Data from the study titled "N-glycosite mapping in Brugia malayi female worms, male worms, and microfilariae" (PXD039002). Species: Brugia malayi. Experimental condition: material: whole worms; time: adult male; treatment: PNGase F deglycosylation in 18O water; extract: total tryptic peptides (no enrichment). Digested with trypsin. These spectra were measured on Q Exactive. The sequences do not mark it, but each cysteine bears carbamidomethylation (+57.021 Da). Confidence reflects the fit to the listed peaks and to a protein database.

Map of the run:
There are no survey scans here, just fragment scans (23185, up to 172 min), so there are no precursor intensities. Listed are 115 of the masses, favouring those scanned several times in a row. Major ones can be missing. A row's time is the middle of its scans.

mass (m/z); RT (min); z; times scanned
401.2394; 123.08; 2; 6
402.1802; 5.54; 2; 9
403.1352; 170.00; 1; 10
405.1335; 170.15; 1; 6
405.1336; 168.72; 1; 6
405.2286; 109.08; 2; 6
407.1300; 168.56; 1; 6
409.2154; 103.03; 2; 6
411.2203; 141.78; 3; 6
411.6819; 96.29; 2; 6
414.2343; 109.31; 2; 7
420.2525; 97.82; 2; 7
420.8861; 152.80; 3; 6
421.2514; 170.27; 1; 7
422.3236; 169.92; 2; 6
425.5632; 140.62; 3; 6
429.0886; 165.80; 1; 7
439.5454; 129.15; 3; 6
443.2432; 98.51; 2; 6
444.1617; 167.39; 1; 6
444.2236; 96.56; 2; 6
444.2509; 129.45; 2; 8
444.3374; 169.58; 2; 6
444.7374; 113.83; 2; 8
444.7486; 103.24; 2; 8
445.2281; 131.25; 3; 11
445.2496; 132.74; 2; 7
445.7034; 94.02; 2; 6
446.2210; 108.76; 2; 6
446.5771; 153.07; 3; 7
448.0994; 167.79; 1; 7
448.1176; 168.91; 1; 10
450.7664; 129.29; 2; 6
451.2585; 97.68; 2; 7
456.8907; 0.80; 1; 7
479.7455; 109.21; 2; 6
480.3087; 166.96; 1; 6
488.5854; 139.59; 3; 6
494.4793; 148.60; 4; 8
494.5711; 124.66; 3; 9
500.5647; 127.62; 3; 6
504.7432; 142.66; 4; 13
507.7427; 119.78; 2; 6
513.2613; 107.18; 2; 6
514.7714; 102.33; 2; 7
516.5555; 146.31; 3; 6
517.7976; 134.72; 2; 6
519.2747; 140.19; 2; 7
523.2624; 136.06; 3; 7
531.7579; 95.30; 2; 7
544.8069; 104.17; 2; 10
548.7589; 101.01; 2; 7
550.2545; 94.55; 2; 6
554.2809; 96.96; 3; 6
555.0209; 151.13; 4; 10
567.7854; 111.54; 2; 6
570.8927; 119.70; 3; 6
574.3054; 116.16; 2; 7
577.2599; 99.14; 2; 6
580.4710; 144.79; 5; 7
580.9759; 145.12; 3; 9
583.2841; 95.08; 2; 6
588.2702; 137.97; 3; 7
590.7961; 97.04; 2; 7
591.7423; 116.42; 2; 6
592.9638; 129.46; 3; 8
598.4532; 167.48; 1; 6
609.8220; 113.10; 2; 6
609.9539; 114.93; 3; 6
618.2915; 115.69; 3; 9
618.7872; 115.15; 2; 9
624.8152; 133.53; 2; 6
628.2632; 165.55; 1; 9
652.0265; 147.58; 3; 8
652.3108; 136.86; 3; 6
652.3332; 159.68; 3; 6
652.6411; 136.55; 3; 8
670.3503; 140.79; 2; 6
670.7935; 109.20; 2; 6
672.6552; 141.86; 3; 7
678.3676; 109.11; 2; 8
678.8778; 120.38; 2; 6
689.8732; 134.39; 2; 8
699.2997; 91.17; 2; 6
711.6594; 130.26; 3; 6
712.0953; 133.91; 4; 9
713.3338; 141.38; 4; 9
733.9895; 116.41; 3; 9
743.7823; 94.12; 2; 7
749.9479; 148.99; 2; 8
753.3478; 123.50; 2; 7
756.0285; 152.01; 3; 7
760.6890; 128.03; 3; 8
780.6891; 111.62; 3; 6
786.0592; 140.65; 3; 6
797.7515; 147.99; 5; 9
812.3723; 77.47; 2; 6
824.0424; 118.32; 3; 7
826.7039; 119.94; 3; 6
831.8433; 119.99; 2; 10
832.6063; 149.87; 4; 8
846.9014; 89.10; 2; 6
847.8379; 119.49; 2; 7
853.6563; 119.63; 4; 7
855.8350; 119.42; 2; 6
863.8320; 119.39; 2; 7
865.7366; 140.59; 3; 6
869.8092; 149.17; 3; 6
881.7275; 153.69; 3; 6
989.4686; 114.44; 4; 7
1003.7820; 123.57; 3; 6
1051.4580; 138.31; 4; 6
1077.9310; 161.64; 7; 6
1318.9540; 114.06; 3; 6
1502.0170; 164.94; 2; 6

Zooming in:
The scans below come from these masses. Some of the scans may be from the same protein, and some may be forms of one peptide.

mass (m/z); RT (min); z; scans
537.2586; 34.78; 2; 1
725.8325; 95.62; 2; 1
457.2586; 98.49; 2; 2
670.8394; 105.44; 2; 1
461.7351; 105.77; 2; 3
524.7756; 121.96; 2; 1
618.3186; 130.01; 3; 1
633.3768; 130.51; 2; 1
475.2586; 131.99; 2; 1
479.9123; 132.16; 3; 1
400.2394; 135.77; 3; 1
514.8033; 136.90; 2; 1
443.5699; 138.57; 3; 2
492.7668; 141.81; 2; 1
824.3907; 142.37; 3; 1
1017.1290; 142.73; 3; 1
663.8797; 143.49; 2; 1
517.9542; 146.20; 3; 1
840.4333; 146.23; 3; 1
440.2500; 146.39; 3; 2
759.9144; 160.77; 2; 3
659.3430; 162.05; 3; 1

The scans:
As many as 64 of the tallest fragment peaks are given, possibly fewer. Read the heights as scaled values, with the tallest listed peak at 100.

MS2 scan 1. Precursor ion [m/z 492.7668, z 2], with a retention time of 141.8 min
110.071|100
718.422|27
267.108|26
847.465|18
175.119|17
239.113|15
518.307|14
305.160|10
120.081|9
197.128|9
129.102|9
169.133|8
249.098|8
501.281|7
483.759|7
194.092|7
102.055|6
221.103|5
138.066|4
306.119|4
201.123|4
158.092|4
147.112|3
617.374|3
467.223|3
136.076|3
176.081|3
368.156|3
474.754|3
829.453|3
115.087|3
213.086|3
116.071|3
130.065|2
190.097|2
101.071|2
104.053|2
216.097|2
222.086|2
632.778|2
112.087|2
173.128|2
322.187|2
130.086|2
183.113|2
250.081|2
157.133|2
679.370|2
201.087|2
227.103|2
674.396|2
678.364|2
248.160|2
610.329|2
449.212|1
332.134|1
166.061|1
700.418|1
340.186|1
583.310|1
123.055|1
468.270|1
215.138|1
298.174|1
Interpretation: HETVPVFR
Est. probability: 99%
Protein: Immunoglobulin I-set domain containing protein (Bm2092, A0A4E9FFJ6)
Peak annotations:
E immonium 102.055
H immonium 110.071
R-NH3 immonium 112.087
F immonium 120.081
y1-NH3+ 158.092
int VP-CO 169.133
int TV-CO 173.128
y1+ 175.119
int TV-H2O 183.113
int VP 197.128
int TV 201.123
a2+ 239.113
b2-H2O+ 249.098
b2+ 267.108
int TVP 298.174
y2-NH3+ 305.160
y2+ 322.187
b3+ 368.156
b4-H2O+ 449.212
b4+ 467.223
p-H2O++ 483.759
y4-NH3+ 501.281
y4+ 518.307
y5+ 617.374
y6-H2O+ 700.418
y6+ 718.422
y7-H2O+ 829.453
y7+ 847.465

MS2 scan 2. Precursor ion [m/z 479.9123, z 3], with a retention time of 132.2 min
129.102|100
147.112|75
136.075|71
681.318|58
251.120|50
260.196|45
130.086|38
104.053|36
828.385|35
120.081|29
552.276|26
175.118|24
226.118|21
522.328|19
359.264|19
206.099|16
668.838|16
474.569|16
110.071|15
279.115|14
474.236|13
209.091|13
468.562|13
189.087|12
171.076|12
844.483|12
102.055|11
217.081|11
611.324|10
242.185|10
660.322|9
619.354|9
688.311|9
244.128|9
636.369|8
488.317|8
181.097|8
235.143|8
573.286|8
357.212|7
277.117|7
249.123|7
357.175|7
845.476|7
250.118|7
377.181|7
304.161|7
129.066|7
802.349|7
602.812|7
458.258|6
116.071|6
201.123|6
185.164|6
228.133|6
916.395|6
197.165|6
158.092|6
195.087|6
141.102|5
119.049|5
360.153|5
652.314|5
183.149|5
Interpretation: TDKIDDNNYVLK
Est. probability: 99%
Protein: Immunoglobulin I-set domain containing protein (Bm2092, A0A4E9FFJ6)
Peak annotations:
y1-H2O+ 129.102
y1-NH3+ 130.086
Y immonium 136.075
y1+ 147.112
a2+ 189.087
b2+ 217.081
y2-H2O+ 242.185
y2+ 260.196
int DKI 357.212
y3+ 359.264
int NYV 377.181
b4+ 458.258
p-NH3+++ 474.236
p-NH3+++ iso1 474.569
y4+ 522.328
b5+ 573.286
y10-NH3++ 602.812
y10++ 611.324
y5+ 636.369
y11-NH3++ 660.322
y11++ 668.838
b6+ 688.311
b7+ 802.349
b8+ 916.395

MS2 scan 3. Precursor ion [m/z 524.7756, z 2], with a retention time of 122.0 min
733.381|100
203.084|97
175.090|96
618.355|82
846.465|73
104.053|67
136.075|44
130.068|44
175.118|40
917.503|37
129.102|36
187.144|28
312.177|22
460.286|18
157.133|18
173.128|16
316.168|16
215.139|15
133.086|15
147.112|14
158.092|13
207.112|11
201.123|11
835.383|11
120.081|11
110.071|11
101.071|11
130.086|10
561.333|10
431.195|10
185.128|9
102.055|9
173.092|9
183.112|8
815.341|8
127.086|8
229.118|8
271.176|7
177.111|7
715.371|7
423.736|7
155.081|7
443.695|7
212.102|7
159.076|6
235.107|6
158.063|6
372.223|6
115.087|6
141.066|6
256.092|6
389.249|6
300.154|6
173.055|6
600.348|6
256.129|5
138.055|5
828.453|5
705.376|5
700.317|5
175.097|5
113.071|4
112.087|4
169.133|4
Interpretation: MALDGTATLR
Est. probability: 99%
Protein: Immunoglobulin I-set domain containing protein (Bm2092, A0A4E9FFJ6)
Peak annotations:
M immonium 104.053
R-NH3 immonium 112.087
int GT-H2O 141.066
int TA-H2O 155.081
int AL-CO 157.133
y1-NH3+ 158.092
int GT 159.076
int DG 173.055
int TA 173.092
a2+ 175.090
y1+ 175.118
int AL 185.128
int TL-CO 187.144
int LD-CO 201.123
b2+ 203.084
int TL 215.139
int LD 229.118
y2-NH3+ 271.176
int ALD 300.154
b3+ 316.168
y3-NH3+ 372.223
y3+ 389.249
y8++ 423.736
b4+ 431.195
y4+ 460.286
y5+ 561.333
y6-H2O+ 600.348
y6+ 618.355
y7-H2O+ 715.371
y7+ 733.381
y8-H2O+ 828.453
y8+ 846.465
y9+ 917.503

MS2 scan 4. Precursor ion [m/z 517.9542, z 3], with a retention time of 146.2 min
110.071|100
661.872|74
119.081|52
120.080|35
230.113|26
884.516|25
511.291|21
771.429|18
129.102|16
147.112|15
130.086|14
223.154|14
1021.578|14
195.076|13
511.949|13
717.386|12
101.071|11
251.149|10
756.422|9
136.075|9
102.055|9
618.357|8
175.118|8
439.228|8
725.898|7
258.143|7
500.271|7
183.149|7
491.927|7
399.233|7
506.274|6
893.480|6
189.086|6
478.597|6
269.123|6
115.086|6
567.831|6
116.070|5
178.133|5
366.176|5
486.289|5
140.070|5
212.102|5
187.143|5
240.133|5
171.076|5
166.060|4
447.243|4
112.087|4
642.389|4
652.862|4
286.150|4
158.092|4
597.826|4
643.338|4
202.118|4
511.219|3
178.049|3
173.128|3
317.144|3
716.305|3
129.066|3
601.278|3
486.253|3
Interpretation: TQSTIHIERPIEK
Est. probability: 99%
Protein: Immunoglobulin I-set domain containing protein (Bm2092, A0A4E9FFJ6)
Peak annotations:
Q immonium 101.071
E immonium 102.055
H immonium 110.071
R-NH3 immonium 112.087
y1-H2O+ 129.102
y1-NH3+ 130.086
y1+ 147.112
int ST-H2O 171.076
int ST 189.086
a2+ 202.118
b2-H2O+ 212.102
int IH-CO 223.154
b2+ 230.113
int IH 251.149
y2-H2O+ 258.143
int ER 286.150
b3+ 317.144
int IER 399.233
int STIH 439.228
y4+ 486.289
y8++ 511.291
p-H2O+++ 511.949
y9++ 567.831
y10++ 618.357
y5+ 642.389
y11-H2O++ 652.862
y11++ 661.872
y12-NH3++ 717.386
y12++ 725.898
y6+ 771.429
y7+ 884.516
y8+ 1021.578

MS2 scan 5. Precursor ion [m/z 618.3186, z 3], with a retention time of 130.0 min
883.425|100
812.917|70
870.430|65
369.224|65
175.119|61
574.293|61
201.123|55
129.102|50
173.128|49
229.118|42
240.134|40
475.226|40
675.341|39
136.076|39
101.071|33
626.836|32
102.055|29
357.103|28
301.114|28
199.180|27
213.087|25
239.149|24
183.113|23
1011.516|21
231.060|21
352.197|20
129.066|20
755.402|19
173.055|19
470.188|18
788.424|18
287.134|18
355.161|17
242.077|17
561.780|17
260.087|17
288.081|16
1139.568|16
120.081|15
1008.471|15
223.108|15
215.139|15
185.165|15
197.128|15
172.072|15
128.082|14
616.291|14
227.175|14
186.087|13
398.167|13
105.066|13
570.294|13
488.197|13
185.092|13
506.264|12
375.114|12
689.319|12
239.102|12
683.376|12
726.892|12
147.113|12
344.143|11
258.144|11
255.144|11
Interpretation: IDDGSLIQKPSSNEPPR
Est. probability: 99%
Protein: Immunoglobulin I-set domain containing protein (Bm2092, A0A4E9FFJ6)
Peak annotations:
Q immonium 101.071
E immonium 102.055
int DG 173.055
y1+ 175.119
int PS 185.092
int LI-CO 199.180
a2+ 201.123
int LI 227.175
b2+ 229.118
int DD 231.060
int GSL-H2O 240.134
int DGS-H2O 242.077
y2-NH3+ 255.144
int GSL 258.144
int DGS 260.087
int DDG 288.081
b3+ 344.143
y3-NH3+ 352.197
y3+ 369.224
int DDGS 375.114
b5-H2O+ 470.188
b5+ 488.197
y9++ 506.264
y10-NH3++ 561.780
y10++ 570.294
y11++ 626.836
y12++ 683.376
y13++ 726.892
y14++ 755.402
y15++ 812.917
y16++ 870.430
y8+ 883.425
y9+ 1011.516
y10+ 1139.568

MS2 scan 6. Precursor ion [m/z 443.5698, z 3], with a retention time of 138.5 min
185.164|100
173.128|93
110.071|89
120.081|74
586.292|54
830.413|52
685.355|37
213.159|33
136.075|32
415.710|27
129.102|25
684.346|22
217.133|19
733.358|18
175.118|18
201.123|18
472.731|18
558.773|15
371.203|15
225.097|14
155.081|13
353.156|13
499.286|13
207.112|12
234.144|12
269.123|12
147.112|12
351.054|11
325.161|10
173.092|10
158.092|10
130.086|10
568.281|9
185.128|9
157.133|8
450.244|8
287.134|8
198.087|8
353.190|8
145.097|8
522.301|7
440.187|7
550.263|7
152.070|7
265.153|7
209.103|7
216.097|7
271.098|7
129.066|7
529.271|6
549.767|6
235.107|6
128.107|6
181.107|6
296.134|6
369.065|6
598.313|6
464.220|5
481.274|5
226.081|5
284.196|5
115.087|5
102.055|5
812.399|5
Interpretation: VIATNPFGSAHSK
Est. probability: 99%
Protein: Immunoglobulin I-set domain containing protein (Bm2092, A0A4E9FFJ6)
Peak annotations:
H immonium 110.071
F immonium 120.081
y1-H2O+ 129.102
y1-NH3+ 130.086
int AT-CO 145.097
y1+ 147.112
int AT-H2O 155.081
int IA-CO 157.133
int AT 173.092
int AH-CO 181.107
int IA 185.128
a2+ 185.164
int TN-H2O 198.087
int AH 209.103
b2+ 213.159
int TN 216.097
int HS 225.097
y2+ 234.144
int ATN-H2O 269.123
b3+ 284.196
int ATN 287.134
int SAH 296.134
int GSAH 353.156
y3-H2O+ 353.190
y3+ 371.203
y8++ 415.710
y9-NH3++ 464.220
y9++ 472.731
b5-H2O+ 481.274
b5+ 499.286
y5+ 529.271
y11-H2O++ 549.767
y11-NH3++ 550.263
y11++ 558.773
y6-H2O+ 568.281
y6+ 586.292
y7+ 733.358
y8-H2O+ 812.399
y8+ 830.413

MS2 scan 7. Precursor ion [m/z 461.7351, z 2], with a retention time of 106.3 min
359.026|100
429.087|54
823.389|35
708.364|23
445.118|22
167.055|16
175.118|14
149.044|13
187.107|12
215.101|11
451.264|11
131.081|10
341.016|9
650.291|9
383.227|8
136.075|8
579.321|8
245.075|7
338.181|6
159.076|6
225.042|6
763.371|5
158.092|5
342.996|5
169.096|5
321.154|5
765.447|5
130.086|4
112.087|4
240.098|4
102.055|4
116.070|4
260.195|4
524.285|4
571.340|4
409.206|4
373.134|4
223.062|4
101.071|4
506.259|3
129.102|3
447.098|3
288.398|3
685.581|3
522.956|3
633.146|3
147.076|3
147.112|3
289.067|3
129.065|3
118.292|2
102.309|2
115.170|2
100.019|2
Interpretation: VDEQLYR
Est. probability: 99%
Protein: Immunoglobulin I-set domain containing protein (Bm2092, A0A4E9FFJ6)
Peak annotations:
Q immonium 101.071
E immonium 102.055
R-NH3 immonium 112.087
Y immonium 136.075
y1-NH3+ 158.092
y1+ 175.118
a2+ 187.107
b2+ 215.101
y2-NH3+ 321.154
y2+ 338.181
int DEQ 373.134
y3+ 451.264
y4+ 579.321
y5+ 708.364
y6+ 823.389

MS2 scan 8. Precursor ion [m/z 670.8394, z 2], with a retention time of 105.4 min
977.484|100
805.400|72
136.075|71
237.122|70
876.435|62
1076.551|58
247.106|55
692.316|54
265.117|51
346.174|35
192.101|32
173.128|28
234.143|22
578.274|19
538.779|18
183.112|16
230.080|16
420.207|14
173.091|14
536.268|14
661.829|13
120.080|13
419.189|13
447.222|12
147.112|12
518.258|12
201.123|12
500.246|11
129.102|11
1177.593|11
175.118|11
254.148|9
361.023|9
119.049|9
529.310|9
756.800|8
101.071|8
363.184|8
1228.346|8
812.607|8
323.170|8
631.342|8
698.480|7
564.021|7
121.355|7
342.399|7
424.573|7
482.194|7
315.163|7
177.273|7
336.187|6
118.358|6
Interpretation: YTVTAINSAGESK
Est. probability: 99%
Protein: Immunoglobulin I-set domain containing protein (Bm2092, A0A4E9FFJ6)
Peak annotations:
y1-H2O+ 129.102
Y immonium 136.075
y1+ 147.112
int TA 173.091
int TV-CO 173.128
int TV-H2O 183.112
int TV 201.123
y2+ 234.143
a2+ 237.122
b2-H2O+ 247.106
b2+ 265.117
int INS 315.163
a3+ 336.187
b3-H2O+ 346.174
y3+ 363.184
y4+ 420.207
b4-H2O+ 447.222
b5-H2O+ 518.258
b5+ 536.268
y11++ 538.779
y6+ 578.274
b6-H2O+ 631.342
p-H2O++ 661.829
y7+ 692.316
y8+ 805.400
y9+ 876.435
y10+ 977.484
y11+ 1076.551
y12+ 1177.593

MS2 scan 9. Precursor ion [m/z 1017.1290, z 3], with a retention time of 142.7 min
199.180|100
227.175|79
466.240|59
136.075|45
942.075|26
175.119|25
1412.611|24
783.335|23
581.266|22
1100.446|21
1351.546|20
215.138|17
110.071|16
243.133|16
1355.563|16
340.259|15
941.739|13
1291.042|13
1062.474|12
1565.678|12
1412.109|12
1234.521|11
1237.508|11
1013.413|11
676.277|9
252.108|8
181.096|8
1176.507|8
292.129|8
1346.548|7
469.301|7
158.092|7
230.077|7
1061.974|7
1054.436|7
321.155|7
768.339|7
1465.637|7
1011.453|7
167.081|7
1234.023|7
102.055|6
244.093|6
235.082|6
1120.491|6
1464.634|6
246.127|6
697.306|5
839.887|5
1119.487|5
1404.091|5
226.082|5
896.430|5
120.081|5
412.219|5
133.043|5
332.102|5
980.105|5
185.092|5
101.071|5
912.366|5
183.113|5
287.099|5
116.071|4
Interpretation: IIIENDNDGNCLLTINHSTESDDGAYR
Est. probability: 99%
Protein: Immunoglobulin I-set domain containing protein (Bm2092, A0A4E9FFJ6)
Peak annotations:
E immonium 102.055
H immonium 110.071
C(cam) immonium 133.043
Y immonium 136.075
y1-NH3+ 158.092
y1+ 175.119
a2+ 199.180
int LT 215.138
int EN-H2O 226.082
b2+ 227.175
int ND 230.077
int IE 243.133
int EN 244.093
int NH 252.108
int NDG 287.099
int GAY 292.129
y2-NH3+ 321.155
int GNC 332.102
b3+ 340.259
y4+ 466.240
b4+ 469.301
y5+ 581.266
y12++ 676.277
y15++ 839.887
y16++ 896.430
y8+ 912.366
y25+++ 941.739
y25+++ iso1 942.075
p-NH3+++ 1011.453
y9+ 1013.413
y19++ 1061.974
y19++ iso1 1062.474
y10+ 1100.446
y20++ 1119.487
y21++ 1176.507
y22++ 1234.023
y22++ iso1 1234.521
y11+ 1237.508
y23++ 1291.042
y24-H2O++ 1346.548
y12+ 1351.546
y24++ 1355.563
y25++ 1412.109
y25++ iso1 1412.611
y13+ 1464.634
y13+ iso1 1465.637
y14+ 1565.678

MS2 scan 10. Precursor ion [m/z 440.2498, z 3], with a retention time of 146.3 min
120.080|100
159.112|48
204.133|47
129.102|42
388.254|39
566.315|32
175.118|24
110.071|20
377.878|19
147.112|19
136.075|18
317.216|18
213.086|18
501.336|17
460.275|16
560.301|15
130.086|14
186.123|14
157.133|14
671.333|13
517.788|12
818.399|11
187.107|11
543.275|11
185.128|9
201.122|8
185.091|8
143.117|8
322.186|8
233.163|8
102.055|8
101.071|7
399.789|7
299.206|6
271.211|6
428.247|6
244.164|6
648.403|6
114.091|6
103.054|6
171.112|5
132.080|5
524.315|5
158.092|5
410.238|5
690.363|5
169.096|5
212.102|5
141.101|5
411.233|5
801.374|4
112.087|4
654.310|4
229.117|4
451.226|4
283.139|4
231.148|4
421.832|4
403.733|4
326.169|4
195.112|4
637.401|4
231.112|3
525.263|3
Interpretation: KGIEDQFIAIGK
Est. probability: 99%
Protein: Immunoglobulin I-set domain containing protein (Bm2092, A0A4E9FFJ6)
Peak annotations:
Q immonium 101.071
E immonium 102.055
F immonium 120.080
y1-H2O+ 129.102
y1-NH3+ 130.086
b3-H2O++ 141.101
int GI-CO 143.117
y1+ 147.112
int IA-CO 157.133
y3++ 159.112
b2-NH3+ 169.096
int GI 171.112
int IA 185.128
b2+ 186.123
y2-NH3+ 187.107
y2+ 204.133
a3+ 271.211
b3+ 299.206
y3+ 317.216
y4+ 388.254
b4-H2O+ 410.238
b4+ 428.247
y5+ 501.336
b5-H2O+ 525.263
b5+ 543.275
y6+ 648.403
b6-NH3+ 654.310
b6+ 671.333
b7-NH3+ 801.374
b7+ 818.399

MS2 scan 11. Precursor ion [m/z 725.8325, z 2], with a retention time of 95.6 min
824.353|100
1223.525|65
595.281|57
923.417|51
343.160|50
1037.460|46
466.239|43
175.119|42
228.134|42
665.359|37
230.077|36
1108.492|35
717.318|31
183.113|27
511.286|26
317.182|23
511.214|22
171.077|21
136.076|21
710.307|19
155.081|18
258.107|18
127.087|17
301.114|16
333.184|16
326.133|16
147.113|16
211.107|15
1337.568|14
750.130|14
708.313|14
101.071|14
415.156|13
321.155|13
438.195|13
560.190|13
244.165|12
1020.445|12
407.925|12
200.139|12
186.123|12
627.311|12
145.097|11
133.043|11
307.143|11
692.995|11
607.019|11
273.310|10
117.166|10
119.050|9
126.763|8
Interpretation: INDANVNDEGAYR
Est. probability: 99%
Protein: Immunoglobulin I-set domain containing protein (Bm2092, A0A4E9FFJ6)
Peak annotations:
Y immonium 136.076
y1+ 175.119
a2+ 200.139
b2-NH3+ 211.107
b2+ 228.134
int ND 230.077
int EGA 258.107
int NDA 301.114
y2-NH3+ 321.155
b3-NH3+ 326.133
b3+ 343.160
int NDAN 415.156
y4+ 466.239
b5-NH3+ 511.214
y5+ 595.281
b6+ 627.311
y6+ 710.307
p-NH3++ 717.318
y7+ 824.353
y8+ 923.417
y9-NH3+ 1020.445
y9+ 1037.460
y10+ 1108.492
y11+ 1223.525
y12+ 1337.568

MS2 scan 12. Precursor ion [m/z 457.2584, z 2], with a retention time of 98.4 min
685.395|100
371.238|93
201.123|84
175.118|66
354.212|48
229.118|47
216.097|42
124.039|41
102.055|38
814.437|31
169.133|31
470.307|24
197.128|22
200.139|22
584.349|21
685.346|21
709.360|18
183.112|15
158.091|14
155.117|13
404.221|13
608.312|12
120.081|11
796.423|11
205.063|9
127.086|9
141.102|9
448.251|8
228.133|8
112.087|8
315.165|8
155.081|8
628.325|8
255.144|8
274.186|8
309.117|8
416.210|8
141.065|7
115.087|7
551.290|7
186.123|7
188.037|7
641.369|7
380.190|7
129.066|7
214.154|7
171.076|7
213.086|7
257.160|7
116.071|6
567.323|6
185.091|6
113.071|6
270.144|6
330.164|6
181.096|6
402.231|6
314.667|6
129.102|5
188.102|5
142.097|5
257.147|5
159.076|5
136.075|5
Interpretation: VETNVPVR
Est. probability: 99%
Protein: Immunoglobulin I-set domain containing protein (Bm2092, A0A4E9FFJ6)
Peak annotations:
E immonium 102.055
R-NH3 immonium 112.087
y1-NH3+ 158.091
int VP-CO 169.133
y1+ 175.118
int TN-CO 188.102
int VP 197.128
a2+ 201.123
int TN 216.097
b2+ 229.118
y2-NH3+ 257.160
y2+ 274.186
int TNV 315.165
b3+ 330.164
y3-NH3+ 354.212
y3+ 371.238
p-H2O++ 448.251
y4+ 470.307
y5-NH3+ 567.323
y5+ 584.349
y6+ 685.395
y7-H2O+ 796.423
y7+ 814.437

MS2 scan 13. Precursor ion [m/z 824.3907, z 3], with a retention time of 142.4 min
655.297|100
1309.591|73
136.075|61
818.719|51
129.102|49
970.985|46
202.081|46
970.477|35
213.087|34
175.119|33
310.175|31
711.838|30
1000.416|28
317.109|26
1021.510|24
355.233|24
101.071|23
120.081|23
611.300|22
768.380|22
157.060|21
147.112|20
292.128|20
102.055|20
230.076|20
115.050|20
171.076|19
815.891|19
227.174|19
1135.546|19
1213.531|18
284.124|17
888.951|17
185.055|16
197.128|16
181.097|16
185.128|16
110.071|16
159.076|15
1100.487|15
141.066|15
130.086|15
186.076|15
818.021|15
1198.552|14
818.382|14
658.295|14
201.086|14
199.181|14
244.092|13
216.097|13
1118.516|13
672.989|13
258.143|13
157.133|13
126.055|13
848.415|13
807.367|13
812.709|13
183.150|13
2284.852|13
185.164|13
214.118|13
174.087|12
Interpretation: SNDNTYQLLIPDAGKDDTAEYK
Est. probability: 99%
Protein: Immunoglobulin I-set domain containing protein (Bm2092, A0A4E9FFJ6)
Peak annotations:
Q immonium 101.071
E immonium 102.055
y1-H2O+ 129.102
y1-NH3+ 130.086
Y immonium 136.075
y1+ 147.112
a2+ 174.087
b2-NH3+ 185.055
int LL-CO 199.181
int AE 201.086
b2+ 202.081
int PD 213.087
int NT 216.097
int LL 227.174
int ND 230.076
int DAG 244.092
int PDA 284.124
int YQ 292.128
y2+ 310.175
b3+ 317.109
int QLL 355.233
y5+ 611.300
y12++ 655.297
y13++ 711.838
y14++ 768.380
p-H2O+++ 818.382
p-NH3+++ 818.719
y16++ 888.951
y17++ 970.477
y17++ iso1 970.985
y20++ 1135.546
y12+ 1309.591

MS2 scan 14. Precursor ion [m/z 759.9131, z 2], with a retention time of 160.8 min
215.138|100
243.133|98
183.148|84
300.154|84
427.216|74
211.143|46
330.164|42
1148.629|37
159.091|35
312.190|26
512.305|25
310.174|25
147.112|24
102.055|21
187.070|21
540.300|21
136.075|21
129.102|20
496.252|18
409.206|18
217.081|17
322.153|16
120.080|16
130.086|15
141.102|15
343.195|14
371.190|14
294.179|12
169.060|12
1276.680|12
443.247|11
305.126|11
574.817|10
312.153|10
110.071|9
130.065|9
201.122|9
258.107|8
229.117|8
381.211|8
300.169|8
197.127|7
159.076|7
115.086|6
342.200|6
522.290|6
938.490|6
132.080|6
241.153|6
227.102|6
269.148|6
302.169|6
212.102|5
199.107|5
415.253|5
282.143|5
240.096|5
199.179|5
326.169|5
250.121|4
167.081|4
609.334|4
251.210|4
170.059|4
Interpretation: IEGAPLTDLIWYK
Est. probability: 99%
Protein: Immunoglobulin I-set domain containing protein (Bm2092, A0A4E9FFJ6)
Peak annotations:
E immonium 102.055
y1-H2O+ 129.102
y1-NH3+ 130.086
Y immonium 136.075
y1+ 147.112
int EG-CO 159.076
W immonium 159.091
int EG-H2O 169.060
int PL-CO 183.148
int EG 187.070
int DL-CO 201.122
int PL 211.143
a2+ 215.138
int TD 217.081
int DL 229.117
int EGA-H2O 240.096
b2+ 243.133
int EGA 258.107
b3-H2O+ 282.143
int PLT-H2O 294.179
b3+ 300.154
int IW 300.169
y2+ 310.174
int LTD-H2O 312.153
int PLT 312.190
int LTD 330.164
int DLI 342.200
a4+ 343.195
b4+ 371.190
int PLTD 427.216
int LTDL 443.247
y3+ 496.252
int PLTDL 540.300
y9++ 574.817
y4+ 609.334
y7+ 938.490
y9+ 1148.629
y11+ 1276.680

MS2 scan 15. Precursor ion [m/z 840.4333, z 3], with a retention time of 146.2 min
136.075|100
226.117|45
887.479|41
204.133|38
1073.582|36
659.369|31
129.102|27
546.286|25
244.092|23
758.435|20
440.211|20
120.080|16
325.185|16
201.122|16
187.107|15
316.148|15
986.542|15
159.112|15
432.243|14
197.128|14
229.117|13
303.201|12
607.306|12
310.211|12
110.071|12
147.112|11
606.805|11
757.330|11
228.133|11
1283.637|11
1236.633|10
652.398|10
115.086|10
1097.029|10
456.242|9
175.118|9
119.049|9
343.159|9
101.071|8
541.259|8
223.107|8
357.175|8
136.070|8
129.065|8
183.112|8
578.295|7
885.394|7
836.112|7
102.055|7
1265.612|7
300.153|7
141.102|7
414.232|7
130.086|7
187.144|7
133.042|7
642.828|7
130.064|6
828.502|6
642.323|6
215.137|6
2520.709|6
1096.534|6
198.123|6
Interpretation: LTIPQVDTTDAGAYSVEVINEVGK
Est. probability: 99%
Protein: Immunoglobulin I-set domain containing protein (Bm2092, A0A4E9FFJ6)
Peak annotations:
Q immonium 101.071
E immonium 102.055
int AG 129.065
y1-H2O+ 129.102
y1-NH3+ 130.086
Y immonium 136.075
y1+ 147.112
y2-NH3+ 187.107
a2+ 187.144
b2-H2O+ 197.128
int PQ-CO 198.123
int VE-CO 201.122
y2+ 204.133
b2+ 215.137
int PQ 226.117
int QV 228.133
int VE 229.117
int NE 244.092
y3+ 303.201
b3-H2O+ 310.211
int VDT 316.148
int PQV 325.185
int QVD 343.159
int INE 357.175
y4-H2O+ 414.232
y4+ 432.243
int PQVD 440.211
int EVIN 456.242
int PQVDT 541.259
y5+ 546.286
b6+ 652.398
y6+ 659.369
y7+ 758.435
y8+ 887.479
y9+ 986.542
y10+ 1073.582
y21++ 1096.534
y21++ iso1 1097.029
y11+ 1236.633
b13+ 1283.637

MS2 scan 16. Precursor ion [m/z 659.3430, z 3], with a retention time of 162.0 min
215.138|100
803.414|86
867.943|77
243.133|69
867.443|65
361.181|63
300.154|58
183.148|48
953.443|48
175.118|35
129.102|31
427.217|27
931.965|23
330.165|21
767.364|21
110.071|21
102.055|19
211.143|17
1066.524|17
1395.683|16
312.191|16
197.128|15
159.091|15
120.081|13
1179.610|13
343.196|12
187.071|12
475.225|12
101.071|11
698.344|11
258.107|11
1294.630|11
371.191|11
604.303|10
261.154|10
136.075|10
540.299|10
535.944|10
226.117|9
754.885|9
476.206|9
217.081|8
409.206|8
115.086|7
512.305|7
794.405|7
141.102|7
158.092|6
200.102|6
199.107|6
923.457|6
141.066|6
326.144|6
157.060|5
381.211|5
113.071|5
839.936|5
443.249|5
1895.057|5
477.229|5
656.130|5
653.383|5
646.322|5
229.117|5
Compared with scan 14, this peptide measures about 457.20 Da heavier. The peaks in common include scan 14's b2+, b3+ and b4+. Shifted by that mass: scan 14's y1+ to 604.303 (y5+ here), y2+ to 767.364 (y6+ here), y3+ to 953.443 (y7+ here), y4+ to 1066.524 (y8+ here), y7+ to 1395.683 (y11+ here).
Interpretation: IEGAPLTDLIWYKDGER
Est. probability: 99%
Protein: Immunoglobulin I-set domain containing protein (Bm2092, A0A4E9FFJ6)
Peak annotations:
E immonium 102.055
Y immonium 136.075
y1-NH3+ 158.092
W immonium 159.091
y1+ 175.118
int PL-CO 183.148
int EG 187.071
int PL 211.143
a2+ 215.138
int TD 217.081
int GAP 226.117
int DL 229.117
b2+ 243.133
int EGA 258.107
b3+ 300.154
int PLT 312.191
int LTD 330.165
a4+ 343.196
y3+ 361.181
b4+ 371.191
int PLTD 427.217
int LTDL 443.249
y4+ 476.206
y7++ 477.229
int PLTDL 540.299
y5+ 604.303
int PLTDLI 653.383
y11++ 698.344
y12++ 754.885
y6+ 767.364
y13-H2O++ 794.405
y13++ 803.414
y15++ 867.443
y15++ iso1 867.943
y16-NH3++ 923.457
y16++ 931.965
y7+ 953.443
y8+ 1066.524
y9+ 1179.610
y10+ 1294.630
y11+ 1395.683

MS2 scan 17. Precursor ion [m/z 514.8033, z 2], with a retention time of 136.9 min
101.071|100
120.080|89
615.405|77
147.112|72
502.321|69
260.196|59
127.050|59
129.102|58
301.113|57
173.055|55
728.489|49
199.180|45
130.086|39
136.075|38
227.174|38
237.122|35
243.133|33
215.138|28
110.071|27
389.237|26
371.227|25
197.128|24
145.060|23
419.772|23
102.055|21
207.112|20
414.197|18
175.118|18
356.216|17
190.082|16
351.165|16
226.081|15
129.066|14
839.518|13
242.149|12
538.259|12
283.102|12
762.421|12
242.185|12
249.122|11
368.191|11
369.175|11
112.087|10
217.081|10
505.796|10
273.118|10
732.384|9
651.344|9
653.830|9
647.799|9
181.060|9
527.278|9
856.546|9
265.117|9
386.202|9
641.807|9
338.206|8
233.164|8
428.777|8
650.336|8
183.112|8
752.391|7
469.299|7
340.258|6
Interpretation: GDQLILEIK
Est. probability: 99%
Protein: Immunoglobulin I-set domain containing protein (Bm2092, A0A4E9FFJ6)
Peak annotations:
Q immonium 101.071
E immonium 102.055
y1-H2O+ 129.102
y1-NH3+ 130.086
a2+ 145.060
y1+ 147.112
b2+ 173.055
int LI-CO 199.180
int LE-CO 215.138
int LI 227.174
int QL 242.149
y2-H2O+ 242.185
int LE 243.133
y2+ 260.196
a3+ 273.118
b3-H2O+ 283.102
b3+ 301.113
int ILE-H2O 338.206
int LIL 340.258
int ILE 356.216
y3-H2O+ 371.227
a4+ 386.202
y3+ 389.237
b4+ 414.197
y7-H2O++ 419.772
y7++ 428.777
int LILE 469.299
y4+ 502.321
p-H2O++ 505.796
b5+ 527.278
y5+ 615.405
y6+ 728.489
y7-NH3+ 839.518
y7+ 856.546

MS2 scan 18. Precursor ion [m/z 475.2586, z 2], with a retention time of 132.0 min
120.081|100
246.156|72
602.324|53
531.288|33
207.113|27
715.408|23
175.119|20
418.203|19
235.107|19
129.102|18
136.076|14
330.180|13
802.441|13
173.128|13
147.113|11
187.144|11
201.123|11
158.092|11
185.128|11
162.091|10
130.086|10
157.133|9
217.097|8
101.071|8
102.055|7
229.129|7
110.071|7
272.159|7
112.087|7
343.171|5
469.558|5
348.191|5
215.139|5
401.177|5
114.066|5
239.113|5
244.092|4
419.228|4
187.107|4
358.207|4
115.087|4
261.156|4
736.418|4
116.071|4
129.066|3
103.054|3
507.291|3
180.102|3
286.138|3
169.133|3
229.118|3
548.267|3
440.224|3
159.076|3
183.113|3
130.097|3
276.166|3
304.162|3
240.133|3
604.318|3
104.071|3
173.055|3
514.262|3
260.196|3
Interpretation: FSIALGDAR
Est. probability: 99%
Protein: Immunoglobulin I-set domain containing protein (Bm2092, A0A4E9FFJ6)
Peak annotations:
R-NH3 immonium 112.087
F immonium 120.081
int IA-CO 157.133
y1-NH3+ 158.092
int GD 173.055
int SI-CO 173.128
y1+ 175.119
int SI-H2O 183.113
int IA 185.128
int SI 201.123
a2+ 207.113
b2-H2O+ 217.097
y2-NH3+ 229.129
b2+ 235.107
int GDA 244.092
y2+ 246.156
int SIA 272.159
int LGD 286.138
b3-H2O+ 330.180
y3-H2O+ 343.171
b3+ 348.191
y7++ 358.207
y4-NH3+ 401.177
y4+ 418.203
b4+ 419.228
y5-NH3+ 514.262
y5+ 531.288
y6+ 602.324
y7+ 715.408
y8+ 802.441

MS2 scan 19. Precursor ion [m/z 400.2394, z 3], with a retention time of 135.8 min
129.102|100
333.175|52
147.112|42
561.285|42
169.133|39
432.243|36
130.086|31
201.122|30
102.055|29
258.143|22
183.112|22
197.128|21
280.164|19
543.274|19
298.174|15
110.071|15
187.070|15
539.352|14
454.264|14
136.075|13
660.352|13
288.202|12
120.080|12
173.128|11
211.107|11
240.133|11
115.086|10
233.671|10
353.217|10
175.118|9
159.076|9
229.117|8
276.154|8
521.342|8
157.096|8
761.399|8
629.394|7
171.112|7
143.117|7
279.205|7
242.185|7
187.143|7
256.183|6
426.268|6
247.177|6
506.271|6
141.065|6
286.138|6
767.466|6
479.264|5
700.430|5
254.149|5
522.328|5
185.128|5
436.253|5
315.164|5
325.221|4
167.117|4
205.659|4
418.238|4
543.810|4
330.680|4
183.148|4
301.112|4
Interpretation: LKPVTVEVGEK
Est. probability: 99%
Protein: Immunoglobulin I-set domain containing protein (Bm2092, A0A4E9FFJ6)
Peak annotations:
E immonium 102.055
y1-H2O+ 129.102
y1-NH3+ 130.086
y1+ 147.112
b2+ 242.185
y2-H2O+ 258.143
y2+ 276.154
int PVT-H2O 280.164
int EVG 286.138
int PVT 298.174
y3-H2O+ 315.164
int KPV 325.221
y6++ 330.680
y3+ 333.175
int KPVT 426.268
y4+ 432.243
y9++ 479.264
b5-H2O+ 521.342
b5-NH3+ 522.328
b5+ 539.352
y5-H2O+ 543.274
y5+ 561.285
y6+ 660.352
y7+ 761.399
b7+ 767.466

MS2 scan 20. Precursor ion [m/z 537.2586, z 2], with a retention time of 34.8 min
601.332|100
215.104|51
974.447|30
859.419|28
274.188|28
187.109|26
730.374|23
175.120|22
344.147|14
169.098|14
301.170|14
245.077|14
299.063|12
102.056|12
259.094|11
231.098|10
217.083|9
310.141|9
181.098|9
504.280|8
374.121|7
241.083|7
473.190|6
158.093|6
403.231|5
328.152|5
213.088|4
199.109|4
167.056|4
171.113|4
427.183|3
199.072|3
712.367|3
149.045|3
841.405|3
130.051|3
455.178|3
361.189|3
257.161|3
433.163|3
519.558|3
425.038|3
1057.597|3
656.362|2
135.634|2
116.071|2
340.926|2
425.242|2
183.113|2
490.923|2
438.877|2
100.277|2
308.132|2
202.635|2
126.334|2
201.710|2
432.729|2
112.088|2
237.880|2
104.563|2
Interpretation: VDEEPTEVR
Est. probability: 99%
Protein: Immunoglobulin I-set domain containing protein (Bm2092, A0A4E9FFJ6)
Peak annotations:
E immonium 102.056
R-NH3 immonium 112.088
y1-NH3+ 158.093
int PT-CO 171.113
y1+ 175.120
int PT-H2O 181.098
a2+ 187.109
int PT 199.109
int TE-H2O 213.088
b2+ 215.104
int DE-CO 217.083
int TE 231.098
int EE-H2O 241.083
int DE 245.077
y2-NH3+ 257.161
int EE 259.094
y2+ 274.188
y5++ 301.170
int EPT-H2O 310.141
int EPT 328.152
b3+ 344.147
int DEE 374.121
y3+ 403.231
b4-H2O+ 455.178
b4+ 473.190
y4+ 504.280
y5+ 601.332
y6-H2O+ 712.367
y6+ 730.374
y7-H2O+ 841.405
y7+ 859.419
y8+ 974.447

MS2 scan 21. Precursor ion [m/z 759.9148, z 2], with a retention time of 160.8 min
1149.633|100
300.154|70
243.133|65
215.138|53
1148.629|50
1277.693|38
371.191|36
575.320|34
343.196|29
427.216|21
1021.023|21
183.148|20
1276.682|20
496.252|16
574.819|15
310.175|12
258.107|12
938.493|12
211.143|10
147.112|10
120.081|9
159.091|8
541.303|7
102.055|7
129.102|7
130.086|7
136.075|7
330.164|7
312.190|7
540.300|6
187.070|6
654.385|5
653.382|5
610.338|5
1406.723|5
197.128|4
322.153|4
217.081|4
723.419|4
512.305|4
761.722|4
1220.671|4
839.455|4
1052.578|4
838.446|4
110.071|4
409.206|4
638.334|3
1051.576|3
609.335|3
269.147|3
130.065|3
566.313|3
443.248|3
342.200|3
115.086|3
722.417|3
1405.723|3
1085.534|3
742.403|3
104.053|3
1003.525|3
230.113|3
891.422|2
Same precursor as scan 14 and at about the same time. The peaks in common include that scan's y1+, y2+, y3+, y4+, y7+, y9+, y9++ and y11+.
Interpretation: IEGAPLTDLIWYK
Est. probability: 99%
Protein: Immunoglobulin I-set domain containing protein (Bm2092, A0A4E9FFJ6)
Peak annotations:
E immonium 102.055
y1-H2O+ 129.102
y1-NH3+ 130.086
Y immonium 136.075
y1+ 147.112
W immonium 159.091
int PL-CO 183.148
int EG 187.070
int PL 211.143
a2+ 215.138
int TD 217.081
b2+ 243.133
int EGA 258.107
b3+ 300.154
y2+ 310.175
int PLT 312.190
int LTD 330.164
int DLI 342.200
a4+ 343.196
b4+ 371.191
int PLTD 427.216
int LTDL 443.248
y3+ 496.252
int PLTDL 540.300
y9++ 574.819
y4+ 609.335
y10++ 610.338
int PLTDLI 653.382
y5+ 722.417
y7+ 938.493
y8+ 1051.576
y8+ iso1 1052.578
y9+ 1148.629
y11+ 1276.682
y12+ 1405.723
y12+ iso1 1406.723

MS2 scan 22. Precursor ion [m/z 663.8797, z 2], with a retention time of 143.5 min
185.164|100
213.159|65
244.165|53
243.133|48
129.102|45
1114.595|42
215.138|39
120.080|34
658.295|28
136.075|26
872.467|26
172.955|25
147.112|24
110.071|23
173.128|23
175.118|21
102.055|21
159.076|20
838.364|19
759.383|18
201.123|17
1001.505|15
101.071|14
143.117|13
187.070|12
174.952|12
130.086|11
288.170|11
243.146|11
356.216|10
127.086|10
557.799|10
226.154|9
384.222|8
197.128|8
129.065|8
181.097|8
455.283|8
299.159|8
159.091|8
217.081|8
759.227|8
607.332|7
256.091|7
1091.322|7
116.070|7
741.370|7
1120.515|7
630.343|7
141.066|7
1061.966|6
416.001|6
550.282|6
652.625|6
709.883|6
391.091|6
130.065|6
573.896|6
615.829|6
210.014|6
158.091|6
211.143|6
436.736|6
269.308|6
Interpretation: LVLEIELDGTPK
Est. probability: 99%
Protein: Immunoglobulin I-set domain containing protein (Bm2092, A0A4E9FFJ6)
Peak annotations:
E immonium 102.055
y1-H2O+ 129.102
y1-NH3+ 130.086
y1+ 147.112
a2+ 185.164
b2+ 213.159
y2-H2O+ 226.154
y2+ 244.165
int LEI 356.216
y4-H2O+ 384.222
y8++ 436.736
b4+ 455.283
y10++ 557.799
y11++ 607.332
y6+ 630.343
y7-H2O+ 741.370
y7+ 759.383
y8+ 872.467
y9+ 1001.505
y10+ 1114.595

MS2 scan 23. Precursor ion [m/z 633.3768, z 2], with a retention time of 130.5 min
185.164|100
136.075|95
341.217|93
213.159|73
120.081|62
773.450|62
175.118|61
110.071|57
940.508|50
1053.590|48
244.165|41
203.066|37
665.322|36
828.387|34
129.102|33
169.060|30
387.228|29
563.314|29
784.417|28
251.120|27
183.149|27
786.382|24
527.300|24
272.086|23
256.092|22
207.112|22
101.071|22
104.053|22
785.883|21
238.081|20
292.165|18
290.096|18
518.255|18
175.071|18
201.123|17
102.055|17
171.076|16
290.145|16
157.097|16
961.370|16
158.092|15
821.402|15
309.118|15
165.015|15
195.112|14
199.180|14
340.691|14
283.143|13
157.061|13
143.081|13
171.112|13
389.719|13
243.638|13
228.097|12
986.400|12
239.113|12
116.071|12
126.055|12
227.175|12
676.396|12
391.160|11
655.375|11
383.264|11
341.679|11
Interpretation: VLLGVEVNTPPK
Est. probability: 99%
Protein: Immunoglobulin I-set domain containing protein (Bm2092, A0A4E9FFJ6)
Peak annotations:
E immonium 102.055
y1-H2O+ 129.102
a2+ 185.164
b2+ 213.159
y2+ 244.165
y3+ 341.217
b4+ 383.264
y10++ 527.300
y6+ 655.375
y7+ 784.417
y9+ 940.508
y10+ 1053.590

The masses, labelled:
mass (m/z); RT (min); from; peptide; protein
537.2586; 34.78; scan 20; VDEEPTEVR; Immunoglobulin I-set domain containing protein (A0A4E9FFJ6)
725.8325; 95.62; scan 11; INDANVNDEGAYR; Immunoglobulin I-set domain containing protein (A0A4E9FFJ6)
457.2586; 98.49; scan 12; VETNVPVR; Immunoglobulin I-set domain containing protein (A0A4E9FFJ6)
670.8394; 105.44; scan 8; YTVTAINSAGESK; Immunoglobulin I-set domain containing protein (A0A4E9FFJ6)
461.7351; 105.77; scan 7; VDEQLYR; Immunoglobulin I-set domain containing protein (A0A4E9FFJ6)
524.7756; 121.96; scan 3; MALDGTATLR; Immunoglobulin I-set domain containing protein (A0A4E9FFJ6)
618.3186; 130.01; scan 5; IDDGSLIQKPSSNEPPR; Immunoglobulin I-set domain containing protein (A0A4E9FFJ6)
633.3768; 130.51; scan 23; VLLGVEVNTPPK; Immunoglobulin I-set domain containing protein (A0A4E9FFJ6)
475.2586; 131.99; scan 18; FSIALGDAR; Immunoglobulin I-set domain containing protein (A0A4E9FFJ6)
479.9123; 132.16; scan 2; TDKIDDNNYVLK; Immunoglobulin I-set domain containing protein (A0A4E9FFJ6)
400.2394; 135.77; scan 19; LKPVTVEVGEK; Immunoglobulin I-set domain containing protein (A0A4E9FFJ6)
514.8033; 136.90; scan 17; GDQLILEIK; Immunoglobulin I-set domain containing protein (A0A4E9FFJ6)
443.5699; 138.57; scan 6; VIATNPFGSAHSK; Immunoglobulin I-set domain containing protein (A0A4E9FFJ6)
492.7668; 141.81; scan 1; HETVPVFR; Immunoglobulin I-set domain containing protein (A0A4E9FFJ6)
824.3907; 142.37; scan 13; SNDNTYQLLIPDAGKDDTAEYK; Immunoglobulin I-set domain containing protein (A0A4E9FFJ6)
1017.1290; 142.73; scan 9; IIIENDNDGNCLLTINHSTESDDGAYR; Immunoglobulin I-set domain containing protein (A0A4E9FFJ6)
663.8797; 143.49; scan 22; LVLEIELDGTPK; Immunoglobulin I-set domain containing protein (A0A4E9FFJ6)
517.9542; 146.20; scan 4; TQSTIHIERPIEK; Immunoglobulin I-set domain containing protein (A0A4E9FFJ6)
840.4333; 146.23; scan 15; LTIPQVDTTDAGAYSVEVINEVGK; Immunoglobulin I-set domain containing protein (A0A4E9FFJ6)
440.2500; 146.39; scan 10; KGIEDQFIAIGK; Immunoglobulin I-set domain containing protein (A0A4E9FFJ6)
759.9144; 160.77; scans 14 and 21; IEGAPLTDLIWYK; Immunoglobulin I-set domain containing protein (A0A4E9FFJ6)
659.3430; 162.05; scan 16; IEGAPLTDLIWYKDGER; Immunoglobulin I-set domain containing protein (A0A4E9FFJ6)

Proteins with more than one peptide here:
- Scans 1, 2, 3, 4, 5, 6, 7, 8, 9, 10, 11, 12, 13, 14, 15, 16, 17, 18, 19, 20, 21, 22 and 23: 22 peptides of Immunoglobulin I-set domain containing protein (Bm2092, A0A4E9FFJ6). These scans cover residues 3853-3860, 3874-3885, 3956-3966, 4091-4112, 4152-4163, 4235-4246, 4280-4291, 4436-4453, 4472-4502, 4536-4543, 4762-4771, 4783-4795, 5070-5096, 5212-5224, 5296-5308, 5326-5351, 5364-5380 and 5414-5426 of its 7570 residues.